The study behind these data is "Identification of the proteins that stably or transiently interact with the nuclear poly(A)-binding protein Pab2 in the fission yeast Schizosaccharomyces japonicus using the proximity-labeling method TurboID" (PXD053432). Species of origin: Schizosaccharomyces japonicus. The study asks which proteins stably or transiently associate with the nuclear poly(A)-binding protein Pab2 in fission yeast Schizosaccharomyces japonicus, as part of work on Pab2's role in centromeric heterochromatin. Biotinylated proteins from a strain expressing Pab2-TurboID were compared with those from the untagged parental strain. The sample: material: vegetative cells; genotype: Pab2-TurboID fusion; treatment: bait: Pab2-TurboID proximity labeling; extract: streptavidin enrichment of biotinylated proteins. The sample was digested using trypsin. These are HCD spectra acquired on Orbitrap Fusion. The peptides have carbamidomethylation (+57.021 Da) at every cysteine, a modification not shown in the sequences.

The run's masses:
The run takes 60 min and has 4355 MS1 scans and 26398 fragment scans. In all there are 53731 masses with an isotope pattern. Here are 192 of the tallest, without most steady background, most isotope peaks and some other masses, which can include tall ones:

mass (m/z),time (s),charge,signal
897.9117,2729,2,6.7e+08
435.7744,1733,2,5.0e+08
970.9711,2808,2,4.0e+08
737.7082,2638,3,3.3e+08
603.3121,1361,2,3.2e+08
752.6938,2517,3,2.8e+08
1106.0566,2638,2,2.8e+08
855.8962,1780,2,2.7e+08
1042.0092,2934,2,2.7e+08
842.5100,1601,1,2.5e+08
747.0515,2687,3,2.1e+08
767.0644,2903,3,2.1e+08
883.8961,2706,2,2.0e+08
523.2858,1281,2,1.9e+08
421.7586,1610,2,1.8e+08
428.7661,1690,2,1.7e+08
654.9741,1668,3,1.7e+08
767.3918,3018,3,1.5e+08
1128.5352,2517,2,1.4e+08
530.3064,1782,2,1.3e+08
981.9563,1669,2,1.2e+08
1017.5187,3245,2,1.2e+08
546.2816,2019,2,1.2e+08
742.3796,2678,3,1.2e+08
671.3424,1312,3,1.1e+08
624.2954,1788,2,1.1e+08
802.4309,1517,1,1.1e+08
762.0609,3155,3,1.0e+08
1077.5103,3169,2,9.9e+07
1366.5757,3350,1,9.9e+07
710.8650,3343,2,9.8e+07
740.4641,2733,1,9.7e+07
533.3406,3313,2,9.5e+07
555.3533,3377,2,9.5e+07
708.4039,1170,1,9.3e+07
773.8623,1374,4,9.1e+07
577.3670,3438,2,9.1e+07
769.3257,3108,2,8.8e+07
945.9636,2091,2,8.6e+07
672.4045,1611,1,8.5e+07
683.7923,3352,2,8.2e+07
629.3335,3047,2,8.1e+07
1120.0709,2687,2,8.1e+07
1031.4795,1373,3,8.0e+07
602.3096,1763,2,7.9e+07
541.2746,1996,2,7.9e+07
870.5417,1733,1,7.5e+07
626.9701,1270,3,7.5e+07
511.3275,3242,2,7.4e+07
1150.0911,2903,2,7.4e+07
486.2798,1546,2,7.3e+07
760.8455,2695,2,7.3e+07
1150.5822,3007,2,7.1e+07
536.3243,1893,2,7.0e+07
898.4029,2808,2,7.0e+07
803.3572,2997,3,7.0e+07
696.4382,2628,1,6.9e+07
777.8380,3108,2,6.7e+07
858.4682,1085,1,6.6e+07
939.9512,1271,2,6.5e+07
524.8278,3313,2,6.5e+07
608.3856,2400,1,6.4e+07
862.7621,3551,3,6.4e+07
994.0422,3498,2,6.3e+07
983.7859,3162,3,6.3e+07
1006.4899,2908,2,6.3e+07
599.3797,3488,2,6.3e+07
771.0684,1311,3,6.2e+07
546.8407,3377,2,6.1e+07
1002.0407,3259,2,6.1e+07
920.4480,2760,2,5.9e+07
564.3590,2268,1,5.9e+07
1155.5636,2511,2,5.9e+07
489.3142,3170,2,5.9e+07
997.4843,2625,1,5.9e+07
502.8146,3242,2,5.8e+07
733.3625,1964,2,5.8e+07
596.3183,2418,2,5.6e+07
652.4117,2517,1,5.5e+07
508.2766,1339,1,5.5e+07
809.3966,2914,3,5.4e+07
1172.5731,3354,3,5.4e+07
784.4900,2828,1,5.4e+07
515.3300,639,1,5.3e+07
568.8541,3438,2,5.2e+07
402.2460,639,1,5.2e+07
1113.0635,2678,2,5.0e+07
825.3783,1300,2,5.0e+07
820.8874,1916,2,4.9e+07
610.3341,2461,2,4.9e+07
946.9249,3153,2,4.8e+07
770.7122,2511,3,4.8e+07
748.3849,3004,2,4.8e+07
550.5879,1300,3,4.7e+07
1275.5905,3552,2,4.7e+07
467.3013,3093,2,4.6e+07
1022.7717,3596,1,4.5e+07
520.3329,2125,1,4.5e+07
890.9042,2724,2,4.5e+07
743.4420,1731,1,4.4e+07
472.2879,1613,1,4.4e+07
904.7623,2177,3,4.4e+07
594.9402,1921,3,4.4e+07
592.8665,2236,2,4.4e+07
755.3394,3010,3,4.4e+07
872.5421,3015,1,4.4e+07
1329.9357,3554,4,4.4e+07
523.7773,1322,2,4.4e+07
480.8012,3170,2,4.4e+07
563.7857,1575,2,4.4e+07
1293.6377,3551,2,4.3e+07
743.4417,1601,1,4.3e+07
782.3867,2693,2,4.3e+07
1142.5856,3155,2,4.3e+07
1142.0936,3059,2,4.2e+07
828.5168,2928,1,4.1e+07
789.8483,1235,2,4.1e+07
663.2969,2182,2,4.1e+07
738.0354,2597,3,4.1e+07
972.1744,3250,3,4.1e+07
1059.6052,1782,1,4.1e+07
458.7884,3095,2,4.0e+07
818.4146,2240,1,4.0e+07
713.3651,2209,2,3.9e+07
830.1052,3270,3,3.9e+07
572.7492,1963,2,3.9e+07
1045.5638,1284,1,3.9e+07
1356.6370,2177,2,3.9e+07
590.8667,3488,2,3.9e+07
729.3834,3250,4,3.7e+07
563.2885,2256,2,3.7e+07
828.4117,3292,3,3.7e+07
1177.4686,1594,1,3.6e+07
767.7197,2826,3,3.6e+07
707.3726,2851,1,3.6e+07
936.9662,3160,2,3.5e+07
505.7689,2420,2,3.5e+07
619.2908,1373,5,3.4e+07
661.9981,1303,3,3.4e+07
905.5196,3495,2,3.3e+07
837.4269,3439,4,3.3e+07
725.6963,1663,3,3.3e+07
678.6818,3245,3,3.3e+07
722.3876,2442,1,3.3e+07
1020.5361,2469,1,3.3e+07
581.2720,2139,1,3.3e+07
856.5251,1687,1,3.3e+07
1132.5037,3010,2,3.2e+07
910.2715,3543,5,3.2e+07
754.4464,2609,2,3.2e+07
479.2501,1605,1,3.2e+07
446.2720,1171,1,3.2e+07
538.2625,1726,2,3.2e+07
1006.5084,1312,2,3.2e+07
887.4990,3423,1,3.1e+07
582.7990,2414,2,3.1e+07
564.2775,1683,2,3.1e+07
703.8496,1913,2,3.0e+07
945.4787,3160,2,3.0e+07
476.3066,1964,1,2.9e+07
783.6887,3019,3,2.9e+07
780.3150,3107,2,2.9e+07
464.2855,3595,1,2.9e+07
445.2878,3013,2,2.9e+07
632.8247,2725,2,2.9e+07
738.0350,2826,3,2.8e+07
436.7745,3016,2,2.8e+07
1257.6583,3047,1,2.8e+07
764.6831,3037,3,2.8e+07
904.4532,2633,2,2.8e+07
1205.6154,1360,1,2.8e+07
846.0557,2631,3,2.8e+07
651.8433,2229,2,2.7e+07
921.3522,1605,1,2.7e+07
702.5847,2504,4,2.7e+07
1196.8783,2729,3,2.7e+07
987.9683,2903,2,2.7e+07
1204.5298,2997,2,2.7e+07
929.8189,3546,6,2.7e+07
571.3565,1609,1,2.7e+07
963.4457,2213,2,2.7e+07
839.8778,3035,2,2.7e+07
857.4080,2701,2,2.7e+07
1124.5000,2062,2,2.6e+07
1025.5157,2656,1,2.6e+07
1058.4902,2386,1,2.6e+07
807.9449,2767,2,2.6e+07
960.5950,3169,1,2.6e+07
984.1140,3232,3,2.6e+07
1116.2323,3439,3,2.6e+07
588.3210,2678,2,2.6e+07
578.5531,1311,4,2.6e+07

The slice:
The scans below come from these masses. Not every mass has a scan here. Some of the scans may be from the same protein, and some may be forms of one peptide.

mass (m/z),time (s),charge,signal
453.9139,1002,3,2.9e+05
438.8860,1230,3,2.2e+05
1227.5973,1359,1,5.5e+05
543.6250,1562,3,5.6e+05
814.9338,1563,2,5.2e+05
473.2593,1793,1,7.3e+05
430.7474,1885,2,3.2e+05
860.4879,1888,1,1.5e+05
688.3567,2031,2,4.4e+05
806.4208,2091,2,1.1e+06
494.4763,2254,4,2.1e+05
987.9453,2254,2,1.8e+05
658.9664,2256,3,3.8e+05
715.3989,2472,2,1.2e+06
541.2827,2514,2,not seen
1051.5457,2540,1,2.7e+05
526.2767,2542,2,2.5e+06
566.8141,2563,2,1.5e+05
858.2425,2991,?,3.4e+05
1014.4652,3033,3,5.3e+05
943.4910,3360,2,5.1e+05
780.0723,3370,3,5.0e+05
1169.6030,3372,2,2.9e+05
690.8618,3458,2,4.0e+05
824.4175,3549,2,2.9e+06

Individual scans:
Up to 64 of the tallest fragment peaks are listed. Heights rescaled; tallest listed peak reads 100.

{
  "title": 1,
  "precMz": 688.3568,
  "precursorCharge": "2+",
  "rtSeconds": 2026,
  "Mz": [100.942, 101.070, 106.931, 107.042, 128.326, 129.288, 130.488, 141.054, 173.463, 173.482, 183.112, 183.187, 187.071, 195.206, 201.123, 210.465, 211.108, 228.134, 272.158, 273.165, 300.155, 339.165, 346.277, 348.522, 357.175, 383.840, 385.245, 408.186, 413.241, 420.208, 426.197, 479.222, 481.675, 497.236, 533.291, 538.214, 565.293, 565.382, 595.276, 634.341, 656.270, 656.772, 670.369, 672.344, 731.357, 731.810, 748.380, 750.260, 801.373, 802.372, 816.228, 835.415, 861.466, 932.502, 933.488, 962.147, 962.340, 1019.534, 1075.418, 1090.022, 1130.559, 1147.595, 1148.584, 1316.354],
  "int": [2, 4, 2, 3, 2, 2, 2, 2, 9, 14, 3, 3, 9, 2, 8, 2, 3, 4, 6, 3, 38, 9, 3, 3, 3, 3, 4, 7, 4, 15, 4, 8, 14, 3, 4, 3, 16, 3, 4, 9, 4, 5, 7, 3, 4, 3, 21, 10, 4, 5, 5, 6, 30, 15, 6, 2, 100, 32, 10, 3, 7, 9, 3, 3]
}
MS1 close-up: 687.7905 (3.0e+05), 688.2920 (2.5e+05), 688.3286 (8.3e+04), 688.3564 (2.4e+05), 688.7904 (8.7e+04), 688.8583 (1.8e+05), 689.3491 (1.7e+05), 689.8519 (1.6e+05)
Peptide candidates:
1) EVQSALNTITDGK (99%)
Source protein: BSD domain-containing protein (SJAG_00791, B6JWL4)
Fragment ions: 101.070 is Q immonium, 201.123 is a2+, 211.108 is b2-H2O+, 272.158 is SAL internal, 339.165 is b3-H2O+, 357.175 is b3+, 420.208 is y4+, 426.197 is b4-H2O+, 497.236 is b5-H2O+, 533.291 is y5+, 565.293 is y11-H2O++, 634.341 is y6+, 731.357 is y7-NH3+, 748.380 is y7+, 861.466 is y8+, 932.502 is y9+, 1019.534 is y10+, 1130.559 is y11-NH3+, 1147.595 is y11+

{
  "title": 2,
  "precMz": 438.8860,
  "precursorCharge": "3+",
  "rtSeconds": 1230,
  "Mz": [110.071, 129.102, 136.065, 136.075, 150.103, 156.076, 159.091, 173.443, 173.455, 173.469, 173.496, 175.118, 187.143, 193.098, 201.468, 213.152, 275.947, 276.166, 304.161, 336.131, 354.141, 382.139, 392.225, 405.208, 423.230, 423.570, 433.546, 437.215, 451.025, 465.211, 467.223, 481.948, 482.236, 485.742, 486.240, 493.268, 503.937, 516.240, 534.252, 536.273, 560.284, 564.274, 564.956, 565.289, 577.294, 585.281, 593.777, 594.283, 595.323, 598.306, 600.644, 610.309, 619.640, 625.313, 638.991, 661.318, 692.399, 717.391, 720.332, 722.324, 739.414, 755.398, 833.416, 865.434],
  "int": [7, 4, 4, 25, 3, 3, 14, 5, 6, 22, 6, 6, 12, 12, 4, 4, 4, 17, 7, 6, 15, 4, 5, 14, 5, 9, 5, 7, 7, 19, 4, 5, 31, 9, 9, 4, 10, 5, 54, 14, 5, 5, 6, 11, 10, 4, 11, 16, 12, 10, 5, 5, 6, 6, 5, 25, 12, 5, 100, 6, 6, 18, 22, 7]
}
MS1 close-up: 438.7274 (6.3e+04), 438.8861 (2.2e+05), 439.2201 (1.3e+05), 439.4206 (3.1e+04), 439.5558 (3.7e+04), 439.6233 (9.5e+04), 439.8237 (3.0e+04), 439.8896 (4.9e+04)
Peptide candidates:
1) KSEHIWEETR (99%)
Source protein: BSD domain-containing protein (SJAG_00791, B6JWL4)
Fragment ions: 110.071 is H immonium, 159.091 is W immonium, 175.118 is y1+, 276.166 is y2+, 336.131 is SEH-H2O internal, 354.141 is SEH internal, 405.208 is y3+, 465.211 is b4-NH3+, 467.223 is SEHI internal, 482.236 is b4+, 485.742 is y7++, 486.240 is y7++ iso1, 516.240 is y4-H2O+, 534.252 is y4+, 593.777 is y9++, 594.283 is y9++ iso1, 595.323 is b5+, 720.332 is y5+, 833.416 is y6+

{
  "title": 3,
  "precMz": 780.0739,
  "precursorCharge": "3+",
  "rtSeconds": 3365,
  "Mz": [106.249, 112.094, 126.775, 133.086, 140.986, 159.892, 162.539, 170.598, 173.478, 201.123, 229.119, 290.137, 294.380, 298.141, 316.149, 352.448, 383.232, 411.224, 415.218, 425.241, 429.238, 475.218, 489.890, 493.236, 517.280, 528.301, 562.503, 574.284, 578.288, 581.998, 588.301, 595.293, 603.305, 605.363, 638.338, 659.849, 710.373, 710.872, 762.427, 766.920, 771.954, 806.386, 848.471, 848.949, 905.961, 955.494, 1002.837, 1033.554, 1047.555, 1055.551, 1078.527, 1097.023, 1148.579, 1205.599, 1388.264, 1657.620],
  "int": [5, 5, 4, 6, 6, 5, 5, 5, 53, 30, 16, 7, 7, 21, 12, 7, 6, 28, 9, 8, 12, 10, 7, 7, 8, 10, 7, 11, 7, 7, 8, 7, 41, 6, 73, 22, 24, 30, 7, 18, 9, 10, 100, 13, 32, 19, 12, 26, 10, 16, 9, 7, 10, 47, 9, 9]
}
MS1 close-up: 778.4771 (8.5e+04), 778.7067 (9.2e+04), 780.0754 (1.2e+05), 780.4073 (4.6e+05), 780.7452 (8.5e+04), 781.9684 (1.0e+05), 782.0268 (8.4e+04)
Peptide candidates:
1) DISLVDYITIGN[Deamidated]GQPLPHTAGR (99%)
Source protein: 40S ribosomal protein S5 (rps5, B6JVV6)
Fragment ions: 201.123 is a2+, 229.119 is b2+, 298.141 is b3-H2O+, 316.149 is b3+, 411.224 is b4-H2O+, 415.218 is SLVD internal, 429.238 is b4+, 517.280 is y10++, 528.301 is b5+, 603.305 is y12++, 638.338 is y6+, 659.849 is y13++, 710.373 is y14++, 710.872 is y14++ iso1, 766.920 is y15++, 806.386 is b7+, 848.471 is y8+, 905.961 is y17++, 955.494 is y18++, 1033.554 is y10+, 1055.551 is y20++, 1148.579 is y11+, 1205.599 is y12+

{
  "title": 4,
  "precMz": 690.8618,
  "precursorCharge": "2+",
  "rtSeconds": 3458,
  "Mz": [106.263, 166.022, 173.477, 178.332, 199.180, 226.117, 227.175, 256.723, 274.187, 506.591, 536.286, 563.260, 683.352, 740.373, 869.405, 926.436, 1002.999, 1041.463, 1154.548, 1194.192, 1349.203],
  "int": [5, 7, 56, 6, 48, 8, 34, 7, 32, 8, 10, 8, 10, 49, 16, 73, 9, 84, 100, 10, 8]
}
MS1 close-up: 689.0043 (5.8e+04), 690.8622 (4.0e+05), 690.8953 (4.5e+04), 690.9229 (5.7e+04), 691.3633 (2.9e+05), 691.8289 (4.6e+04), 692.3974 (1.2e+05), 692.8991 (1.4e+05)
Peptide candidates:
1) LILDGEGFFDVR (99%)
Source protein: Acireductone dioxygenase (adi1, B6JVA2)
Fragment ions: 199.180 is a2+, 227.175 is b2+, 274.187 is y2+, 536.286 is y4+, 683.352 is y5+, 740.373 is y6+, 926.436 is y8+, 1041.463 is y9+, 1154.548 is y10+

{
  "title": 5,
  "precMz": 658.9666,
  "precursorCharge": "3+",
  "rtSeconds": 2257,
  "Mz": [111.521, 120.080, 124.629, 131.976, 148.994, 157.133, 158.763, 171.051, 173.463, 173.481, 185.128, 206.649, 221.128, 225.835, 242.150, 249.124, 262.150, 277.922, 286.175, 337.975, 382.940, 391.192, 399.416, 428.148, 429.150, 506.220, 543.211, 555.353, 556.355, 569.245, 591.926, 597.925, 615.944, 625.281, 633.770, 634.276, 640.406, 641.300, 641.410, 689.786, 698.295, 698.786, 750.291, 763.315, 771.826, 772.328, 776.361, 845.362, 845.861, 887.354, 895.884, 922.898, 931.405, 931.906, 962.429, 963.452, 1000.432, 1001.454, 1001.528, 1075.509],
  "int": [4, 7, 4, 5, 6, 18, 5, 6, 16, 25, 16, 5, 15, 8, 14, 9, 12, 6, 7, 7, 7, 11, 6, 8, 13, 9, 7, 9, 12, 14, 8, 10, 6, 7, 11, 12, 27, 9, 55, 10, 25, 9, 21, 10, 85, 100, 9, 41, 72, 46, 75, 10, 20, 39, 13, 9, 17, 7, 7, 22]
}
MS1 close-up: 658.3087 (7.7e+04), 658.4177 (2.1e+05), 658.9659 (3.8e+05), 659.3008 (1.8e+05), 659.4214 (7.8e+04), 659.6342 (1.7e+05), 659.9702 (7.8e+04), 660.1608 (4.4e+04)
Peptide candidates:
1) LATFFEEHLHEDDESR (99%)
Source protein: Acireductone dioxygenase (adi1, B6JVA2)
Fragment ions: 120.080 is F immonium, 157.133 is a2+, 185.128 is b2+, 221.128 is TF-CO internal, 249.124 is TF internal, 262.150 is y2+, 286.175 is b3+, 391.192 is y3+, 506.220 is y4+, 569.245 is y9++, 633.770 is y10++, 634.276 is y10++ iso1, 689.786 is y11-NH3++, 698.295 is y11++, 750.291 is y6+, 763.315 is y12-NH3++, 771.826 is y12++, 772.328 is y12++ iso1, 845.362 is y13++, 845.861 is y13++ iso1, 887.354 is y7+, 895.884 is y14++, 922.898 is y15-NH3++, 931.405 is y15++, 931.906 is y15++ iso1, 1000.432 is y8+

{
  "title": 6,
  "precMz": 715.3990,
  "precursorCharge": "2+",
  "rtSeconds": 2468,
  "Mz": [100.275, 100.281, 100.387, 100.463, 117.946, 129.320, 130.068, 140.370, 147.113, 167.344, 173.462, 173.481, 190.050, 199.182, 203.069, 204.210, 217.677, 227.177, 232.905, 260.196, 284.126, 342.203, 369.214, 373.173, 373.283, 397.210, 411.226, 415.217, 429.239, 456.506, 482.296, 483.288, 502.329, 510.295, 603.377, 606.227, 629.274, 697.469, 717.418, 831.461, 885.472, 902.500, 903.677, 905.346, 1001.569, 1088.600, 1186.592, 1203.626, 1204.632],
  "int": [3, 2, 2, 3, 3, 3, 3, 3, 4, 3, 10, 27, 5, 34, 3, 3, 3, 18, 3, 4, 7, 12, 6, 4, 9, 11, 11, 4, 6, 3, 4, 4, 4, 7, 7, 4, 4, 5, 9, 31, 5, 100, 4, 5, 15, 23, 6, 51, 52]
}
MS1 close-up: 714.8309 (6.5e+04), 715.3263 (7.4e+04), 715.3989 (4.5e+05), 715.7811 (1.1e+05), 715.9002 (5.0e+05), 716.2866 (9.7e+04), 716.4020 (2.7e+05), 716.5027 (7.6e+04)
Peptide candidates:
1) LLDSVANNTELLK (99%)
Source protein: BSD domain-containing protein (SJAG_00791, B6JWL4)
Fragment ions: 147.113 is y1+, 199.182 is a2+, 203.069 is DS internal, 227.177 is b2+, 260.196 is y2+, 342.203 is b3+, 373.173 is DSVA internal, 373.283 is y3+, 411.226 is b4-H2O+, 415.217 is LDSV internal, 429.239 is b4+, 502.329 is y4+, 510.295 is b5-H2O+, 603.377 is y5+, 717.418 is y6+, 831.461 is y7+, 885.472 is y8-NH3+, 902.500 is y8+, 1001.569 is y9+, 1088.600 is y10+, 1186.592 is y11-NH3+, 1203.626 is y11+, 1204.632 is y11+ iso1

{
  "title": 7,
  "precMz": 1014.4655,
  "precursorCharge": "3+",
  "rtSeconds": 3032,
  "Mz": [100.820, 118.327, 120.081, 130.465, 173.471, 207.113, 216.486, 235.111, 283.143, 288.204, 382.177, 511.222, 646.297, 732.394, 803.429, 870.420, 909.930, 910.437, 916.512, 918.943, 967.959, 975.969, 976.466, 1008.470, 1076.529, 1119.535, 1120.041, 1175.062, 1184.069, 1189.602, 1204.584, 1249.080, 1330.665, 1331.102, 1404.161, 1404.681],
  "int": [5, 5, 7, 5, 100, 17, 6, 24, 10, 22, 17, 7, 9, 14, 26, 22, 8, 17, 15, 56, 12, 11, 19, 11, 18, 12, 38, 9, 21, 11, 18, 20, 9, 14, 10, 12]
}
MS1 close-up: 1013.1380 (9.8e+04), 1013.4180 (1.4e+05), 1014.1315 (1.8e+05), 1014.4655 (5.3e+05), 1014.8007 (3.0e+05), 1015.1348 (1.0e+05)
Peptide candidates:
1) AYFYEESSLNPHSPNDSGELATLDDLR with an M+1 precursor (85%)
Source protein: Acireductone dioxygenase (adi1, B6JVA2)
Fragment ions: 120.081 is F immonium, 207.113 is a2+, 235.111 is b2+, 288.204 is y2+, 382.177 is b3+, 732.394 is y6+, 803.429 is y7+, 870.420 is y16++, 909.930 is y17-H2O++, 910.437 is y17-NH3++, 916.512 is y8+, 918.943 is y17++, 975.969 is y18++, 976.466 is y18++ iso1, 1008.470 is precursor-NH3+++, 1119.535 is y21++, 1120.041 is y21++ iso1, 1175.062 is y22-H2O++, 1184.069 is y22++, 1189.602 is y11+

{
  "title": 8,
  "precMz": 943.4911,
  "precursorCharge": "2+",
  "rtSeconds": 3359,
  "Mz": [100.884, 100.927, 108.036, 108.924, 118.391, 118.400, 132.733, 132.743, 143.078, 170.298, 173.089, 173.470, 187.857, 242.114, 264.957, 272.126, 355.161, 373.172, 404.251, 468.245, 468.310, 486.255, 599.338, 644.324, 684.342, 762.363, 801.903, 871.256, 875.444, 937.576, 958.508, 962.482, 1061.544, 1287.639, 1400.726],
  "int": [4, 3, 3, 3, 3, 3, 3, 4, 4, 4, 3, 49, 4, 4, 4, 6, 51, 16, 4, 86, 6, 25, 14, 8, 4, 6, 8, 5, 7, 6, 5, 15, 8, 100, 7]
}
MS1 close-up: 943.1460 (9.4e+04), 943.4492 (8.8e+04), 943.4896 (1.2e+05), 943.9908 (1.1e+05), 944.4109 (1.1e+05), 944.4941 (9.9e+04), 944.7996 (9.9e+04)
Peptide candidates:
1) [Acetyl]-ASATLLPEVSLDENGSIK (99%)
Source protein: 40S ribosomal protein S5 (rps5, B6JVV6)
Fragment ions: 173.089 is a2+, 272.126 is b3+, 355.161 is b4-H2O+, 373.172 is b4+, 404.251 is y4+, 468.245 is b5-H2O+, 486.255 is b5+, 599.338 is b6+, 644.324 is y12++, 762.363 is y7+, 875.444 is y8+, 962.482 is y9+, 1061.544 is y10+, 1287.639 is y12+, 1400.726 is y13+

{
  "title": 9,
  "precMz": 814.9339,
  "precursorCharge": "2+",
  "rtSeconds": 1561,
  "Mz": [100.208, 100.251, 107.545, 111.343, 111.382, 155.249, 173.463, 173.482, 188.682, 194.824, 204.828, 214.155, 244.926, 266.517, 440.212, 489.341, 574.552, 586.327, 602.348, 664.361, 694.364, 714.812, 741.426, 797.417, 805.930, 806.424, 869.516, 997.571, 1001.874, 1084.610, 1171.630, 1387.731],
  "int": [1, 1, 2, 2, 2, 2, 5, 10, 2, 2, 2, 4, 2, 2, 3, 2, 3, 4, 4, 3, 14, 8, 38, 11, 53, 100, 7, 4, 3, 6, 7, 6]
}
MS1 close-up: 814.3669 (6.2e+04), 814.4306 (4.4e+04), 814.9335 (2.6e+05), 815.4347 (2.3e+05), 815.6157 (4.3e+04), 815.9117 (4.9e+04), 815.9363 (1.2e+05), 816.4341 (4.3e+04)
Peptide candidates:
1) QISESSQKPLENLR (90%)
Source protein: BSD domain-containing protein (SJAG_00791, B6JWL4)
Fragment ions: 214.155 is a2+, 440.212 is b4-H2O+, 586.327 is y10++, 694.364 is y12++, 741.426 is y6+, 805.930 is precursor-H2O++, 806.424 is precursor-NH3++, 869.516 is y7+, 997.571 is y8+, 1084.610 is y9+, 1171.630 is y10+, 1387.731 is y12+

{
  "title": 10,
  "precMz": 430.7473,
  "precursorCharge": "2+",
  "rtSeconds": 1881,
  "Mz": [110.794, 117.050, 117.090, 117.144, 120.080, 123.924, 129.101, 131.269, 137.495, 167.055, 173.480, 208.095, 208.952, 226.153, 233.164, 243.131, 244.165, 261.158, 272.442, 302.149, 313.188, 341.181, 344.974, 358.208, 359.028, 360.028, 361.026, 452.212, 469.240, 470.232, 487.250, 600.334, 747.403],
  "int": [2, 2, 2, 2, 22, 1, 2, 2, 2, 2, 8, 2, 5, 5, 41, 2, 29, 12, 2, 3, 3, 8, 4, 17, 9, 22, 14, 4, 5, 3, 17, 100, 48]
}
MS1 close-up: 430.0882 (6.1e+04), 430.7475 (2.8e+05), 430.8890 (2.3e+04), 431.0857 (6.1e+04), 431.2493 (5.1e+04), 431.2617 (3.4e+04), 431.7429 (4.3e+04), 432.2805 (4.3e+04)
Peptide candidates:
1) LFLENPK (99%)
Source protein: Acireductone dioxygenase (adi1, B6JVA2)
Fragment ions: 120.080 is F immonium, 129.101 is y1-H2O+, 226.153 is y2-H2O+, 233.164 is a2+, 243.131 is LE internal, 244.165 is y2+, 261.158 is b2+, 341.181 is y3-NH3+, 358.208 is y3+, 469.240 is y4-H2O+, 487.250 is y4+, 600.334 is y5+, 747.403 is y6+

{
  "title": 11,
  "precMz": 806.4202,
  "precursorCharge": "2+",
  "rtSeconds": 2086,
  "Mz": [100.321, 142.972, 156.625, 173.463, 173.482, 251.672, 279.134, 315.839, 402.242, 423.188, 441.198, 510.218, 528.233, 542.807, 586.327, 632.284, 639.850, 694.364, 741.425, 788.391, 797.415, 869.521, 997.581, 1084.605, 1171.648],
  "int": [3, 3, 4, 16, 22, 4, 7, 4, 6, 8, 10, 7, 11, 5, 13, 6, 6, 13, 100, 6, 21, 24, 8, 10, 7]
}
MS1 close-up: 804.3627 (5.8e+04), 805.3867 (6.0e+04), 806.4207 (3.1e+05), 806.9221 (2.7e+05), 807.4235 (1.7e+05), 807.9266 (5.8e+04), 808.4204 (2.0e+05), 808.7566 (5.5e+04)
Compared with scan 9, this peptide measures about 17.03 Da lighter. Shared peaks include scan 9's y6+, y7+, y8+, y9+, y10+, y10++ and y12++.
Peptide candidates:
1) [Gln->pyro-Glu]-QISESSQKPLENLR (99%)
Source protein: BSD domain-containing protein (SJAG_00791, B6JWL4)
Fragment ions: 402.242 is y3+, 423.188 is b4-H2O+, 441.198 is b4+, 510.218 is b5-H2O+, 528.233 is b5+, 542.807 is y9++, 586.327 is y10++, 694.364 is y12++, 741.425 is y6+, 797.415 is precursor-H2O++, 869.521 is y7+, 997.581 is y8+, 1084.605 is y9+, 1171.648 is y10+

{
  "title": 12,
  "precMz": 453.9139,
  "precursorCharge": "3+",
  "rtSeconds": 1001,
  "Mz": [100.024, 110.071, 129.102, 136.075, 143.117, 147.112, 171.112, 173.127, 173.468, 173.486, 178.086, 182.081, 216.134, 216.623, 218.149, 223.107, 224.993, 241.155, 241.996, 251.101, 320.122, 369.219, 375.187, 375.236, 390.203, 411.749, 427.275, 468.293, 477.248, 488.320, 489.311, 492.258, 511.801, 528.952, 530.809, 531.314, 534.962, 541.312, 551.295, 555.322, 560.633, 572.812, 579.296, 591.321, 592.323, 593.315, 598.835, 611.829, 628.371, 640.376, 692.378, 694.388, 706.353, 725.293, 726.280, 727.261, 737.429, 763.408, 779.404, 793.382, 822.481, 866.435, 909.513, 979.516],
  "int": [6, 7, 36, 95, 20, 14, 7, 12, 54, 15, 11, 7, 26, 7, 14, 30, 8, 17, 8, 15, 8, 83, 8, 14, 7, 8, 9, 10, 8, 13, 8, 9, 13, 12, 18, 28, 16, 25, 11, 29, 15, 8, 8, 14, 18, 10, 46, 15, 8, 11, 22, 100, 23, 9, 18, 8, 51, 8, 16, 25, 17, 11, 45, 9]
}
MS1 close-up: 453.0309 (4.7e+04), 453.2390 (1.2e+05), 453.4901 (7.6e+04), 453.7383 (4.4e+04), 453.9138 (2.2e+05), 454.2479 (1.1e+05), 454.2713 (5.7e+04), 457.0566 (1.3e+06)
Peptide candidates:
1) YSSISKPEHIAK (99%)
Source protein: Glutathione peroxidase (gpx1, B6K027)
Fragment ions: 110.071 is H immonium, 129.102 is y1-H2O+, 136.075 is Y immonium, 147.112 is y1+, 218.149 is y2+, 223.107 is a2+, 251.101 is b2+, 320.122 is b3-H2O+, 375.187 is SSIS internal, 411.749 is y7++, 468.293 is y4+, 477.248 is PEHI internal, 492.258 is KPEH internal, 511.801 is y9++, 555.322 is y10++, 598.835 is y11++, 694.388 is y6+, 763.408 is b7+, 822.481 is y7+, 909.513 is y8+

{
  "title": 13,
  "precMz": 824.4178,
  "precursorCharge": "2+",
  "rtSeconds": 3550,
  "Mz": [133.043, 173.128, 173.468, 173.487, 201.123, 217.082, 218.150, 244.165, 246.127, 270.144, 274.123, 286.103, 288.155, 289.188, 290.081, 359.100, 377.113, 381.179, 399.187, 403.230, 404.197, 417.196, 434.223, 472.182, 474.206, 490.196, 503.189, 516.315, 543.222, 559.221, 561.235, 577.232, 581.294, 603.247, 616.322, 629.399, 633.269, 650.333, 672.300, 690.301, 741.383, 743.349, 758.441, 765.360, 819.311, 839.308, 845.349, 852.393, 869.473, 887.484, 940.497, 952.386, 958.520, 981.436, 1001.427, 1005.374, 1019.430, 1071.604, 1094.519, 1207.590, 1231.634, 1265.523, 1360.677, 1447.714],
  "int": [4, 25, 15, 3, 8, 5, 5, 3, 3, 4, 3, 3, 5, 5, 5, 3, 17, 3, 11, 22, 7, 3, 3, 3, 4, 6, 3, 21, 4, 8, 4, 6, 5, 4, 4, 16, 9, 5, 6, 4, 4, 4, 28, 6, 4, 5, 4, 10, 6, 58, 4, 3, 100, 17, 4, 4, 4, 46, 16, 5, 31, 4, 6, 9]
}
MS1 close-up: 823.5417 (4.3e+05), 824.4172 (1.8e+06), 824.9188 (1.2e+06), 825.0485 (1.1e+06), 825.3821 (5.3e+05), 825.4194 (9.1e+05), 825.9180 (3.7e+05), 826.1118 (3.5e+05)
Peptide candidates:
1) SISECLAEEIINAAK (99%)
Source protein: 40S ribosomal protein S5 (rps5, B6JVV6)
Fragment ions: 133.043 is C(cam) immonium, 173.128 is a2+, 201.123 is b2+, 217.082 is SE internal, 218.150 is y2+, 246.127 is CL-CO internal, 270.144 is b3-H2O+, 274.123 is CL internal, 288.155 is b3+, 289.188 is y3+, 290.081 is EC internal, 359.100 is SEC-H2O internal, 377.113 is SEC internal, 399.187 is b4-H2O+, 403.230 is y4+, 417.196 is b4+, 474.206 is ECLA internal, 490.196 is ISEC internal, 516.315 is y5+, 559.221 is b5-H2O+, 577.232 is b5+, 616.322 is y11++, 629.399 is y6+, 672.300 is b6-H2O+, 758.441 is y7+, 869.473 is y8-H2O+, 887.484 is y8+, 958.520 is y9+, 1001.427 is b9-H2O+, 1019.430 is b9+, 1071.604 is y10+, 1231.634 is y11+, 1360.677 is y12+, 1447.714 is y13+

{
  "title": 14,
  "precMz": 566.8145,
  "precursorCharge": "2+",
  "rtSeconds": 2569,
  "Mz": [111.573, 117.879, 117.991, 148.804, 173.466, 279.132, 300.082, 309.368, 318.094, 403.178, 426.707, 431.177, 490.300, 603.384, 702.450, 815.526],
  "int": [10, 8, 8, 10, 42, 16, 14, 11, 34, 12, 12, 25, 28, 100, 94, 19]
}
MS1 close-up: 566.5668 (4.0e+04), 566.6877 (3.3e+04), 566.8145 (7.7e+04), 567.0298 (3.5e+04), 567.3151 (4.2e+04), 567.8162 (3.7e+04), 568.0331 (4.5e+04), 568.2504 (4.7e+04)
Peptide candidates:
1) DSDLVLTTLR (90%)
Source protein: Diphosphomevalonate decarboxylase (mvd1, B6K402)
Fragment ions: 300.082 is b3-H2O+, 318.094 is b3+, 431.177 is b4+, 490.300 is y4+, 603.384 is y5+, 702.450 is y6+, 815.526 is y7+

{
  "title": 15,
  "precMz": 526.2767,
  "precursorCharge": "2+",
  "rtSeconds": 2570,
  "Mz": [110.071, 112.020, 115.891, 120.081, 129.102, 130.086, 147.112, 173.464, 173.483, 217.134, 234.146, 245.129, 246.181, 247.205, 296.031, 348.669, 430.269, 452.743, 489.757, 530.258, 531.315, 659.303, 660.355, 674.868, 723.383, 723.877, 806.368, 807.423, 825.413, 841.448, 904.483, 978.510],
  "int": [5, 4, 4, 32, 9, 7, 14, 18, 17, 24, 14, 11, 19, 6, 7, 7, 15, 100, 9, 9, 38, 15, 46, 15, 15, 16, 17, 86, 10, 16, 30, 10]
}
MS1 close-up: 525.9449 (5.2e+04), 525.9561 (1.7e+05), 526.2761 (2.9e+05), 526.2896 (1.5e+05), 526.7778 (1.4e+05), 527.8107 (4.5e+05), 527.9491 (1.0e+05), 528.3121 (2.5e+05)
Peptide candidates:
1) FPFEGVEVK (99%)
Source protein: 40S ribosomal protein S5 (rps5, B6JVV6)
Fragment ions: 120.081 is F immonium, 129.102 is y1-H2O+, 130.086 is y1-NH3+, 147.112 is y1+, 217.134 is a2+, 245.129 is b2+, 246.181 is y2+, 452.743 is y8++, 530.258 is PFEGV internal, 531.315 is y5+, 659.303 is PFEGVE internal, 660.355 is y6+, 806.368 is b7+, 807.423 is y7+, 904.483 is y8+

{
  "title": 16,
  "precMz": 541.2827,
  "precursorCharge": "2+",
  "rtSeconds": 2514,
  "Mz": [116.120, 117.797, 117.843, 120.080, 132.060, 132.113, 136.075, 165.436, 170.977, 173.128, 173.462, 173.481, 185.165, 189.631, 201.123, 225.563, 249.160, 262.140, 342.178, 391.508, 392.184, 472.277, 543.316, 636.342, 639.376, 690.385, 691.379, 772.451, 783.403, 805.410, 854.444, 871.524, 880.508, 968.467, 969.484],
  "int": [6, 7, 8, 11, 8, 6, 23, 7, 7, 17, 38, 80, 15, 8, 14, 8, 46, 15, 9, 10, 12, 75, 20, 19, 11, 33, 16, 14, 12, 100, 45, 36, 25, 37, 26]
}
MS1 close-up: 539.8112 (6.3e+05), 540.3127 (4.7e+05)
Peptide candidates:
1) IYDFAPLDK (99%)
Source protein: Glutathione peroxidase (gpx1, B6K027)
Fragment ions: 120.080 is F immonium, 136.075 is Y immonium, 249.160 is a2+, 262.140 is y2+, 392.184 is b3+, 472.277 is y4+, 543.316 is y5+, 690.385 is y6+, 805.410 is y7+, 968.467 is y8+

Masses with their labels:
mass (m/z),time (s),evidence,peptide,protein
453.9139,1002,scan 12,YSSISKPEHIAK,gpx1
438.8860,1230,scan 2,KSEHIWEETR,BSD domain-containing protein (B6JWL4)
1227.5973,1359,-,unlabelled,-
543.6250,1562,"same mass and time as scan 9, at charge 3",QISESSQKPLENLR,BSD domain-containing protein (B6JWL4)
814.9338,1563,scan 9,QISESSQKPLENLR,BSD domain-containing protein (B6JWL4)
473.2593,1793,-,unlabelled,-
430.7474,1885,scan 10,LFLENPK,adi1
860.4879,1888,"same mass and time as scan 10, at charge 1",LFLENPK,adi1
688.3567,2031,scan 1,EVQSALNTITDGK,BSD domain-containing protein (B6JWL4)
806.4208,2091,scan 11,[Gln->pyro-Glu]-QISESSQKPLENLR,BSD domain-containing protein (B6JWL4)
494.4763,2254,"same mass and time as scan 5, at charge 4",LATFFEEHLHEDDESR,adi1
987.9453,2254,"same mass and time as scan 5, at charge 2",LATFFEEHLHEDDESR,adi1
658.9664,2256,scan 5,LATFFEEHLHEDDESR,adi1
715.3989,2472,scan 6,LLDSVANNTELLK,BSD domain-containing protein (B6JWL4)
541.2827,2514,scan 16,IYDFAPLDK,gpx1
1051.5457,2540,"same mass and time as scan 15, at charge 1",FPFEGVEVK,rps5
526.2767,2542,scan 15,FPFEGVEVK,rps5
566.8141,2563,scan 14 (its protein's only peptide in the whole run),DSDLVLTTLR,mvd1 (rests on one peptide)
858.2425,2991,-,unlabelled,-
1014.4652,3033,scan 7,AYFYEESSLNPHSPNDSGELATLDDLR with an M+1 precursor,adi1
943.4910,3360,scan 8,[Acetyl]-ASATLLPEVSLDENGSIK,rps5
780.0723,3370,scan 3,DISLVDYITIGN[Deamidated]GQPLPHTAGR,rps5
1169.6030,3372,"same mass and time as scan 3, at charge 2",DISLVDYITIGN[Deamidated]GQPLPHTAGR,rps5
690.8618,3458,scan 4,LILDGEGFFDVR,adi1
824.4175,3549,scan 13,SISECLAEEIINAAK,rps5

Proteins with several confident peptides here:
- Scans 1, 2, 6, 9 and 11: 4 peptides of BSD domain-containing protein (SJAG_00791, B6JWL4). These scans cover residues 31-43, 54-63, 83-96 and 146-158 of its 328 residues.
- Scans 3, 8, 13 and 15: 4 peptides of 40S ribosomal protein S5 (rps5, B6JVV6). These scans cover residues 2-19, 24-54 and 167-181 of its 203 residues.
- Scans 4, 5, 7 and 10: 4 peptides of Acireductone dioxygenase (adi1, B6JVA2). These scans cover residues 5-31, 78-105 and 145-151 of its 176 residues.
- Scans 12 and 16: 2 peptides of Glutathione peroxidase (gpx1, B6K027). These scans cover residues 83-91 and 220-231 of its 237 residues.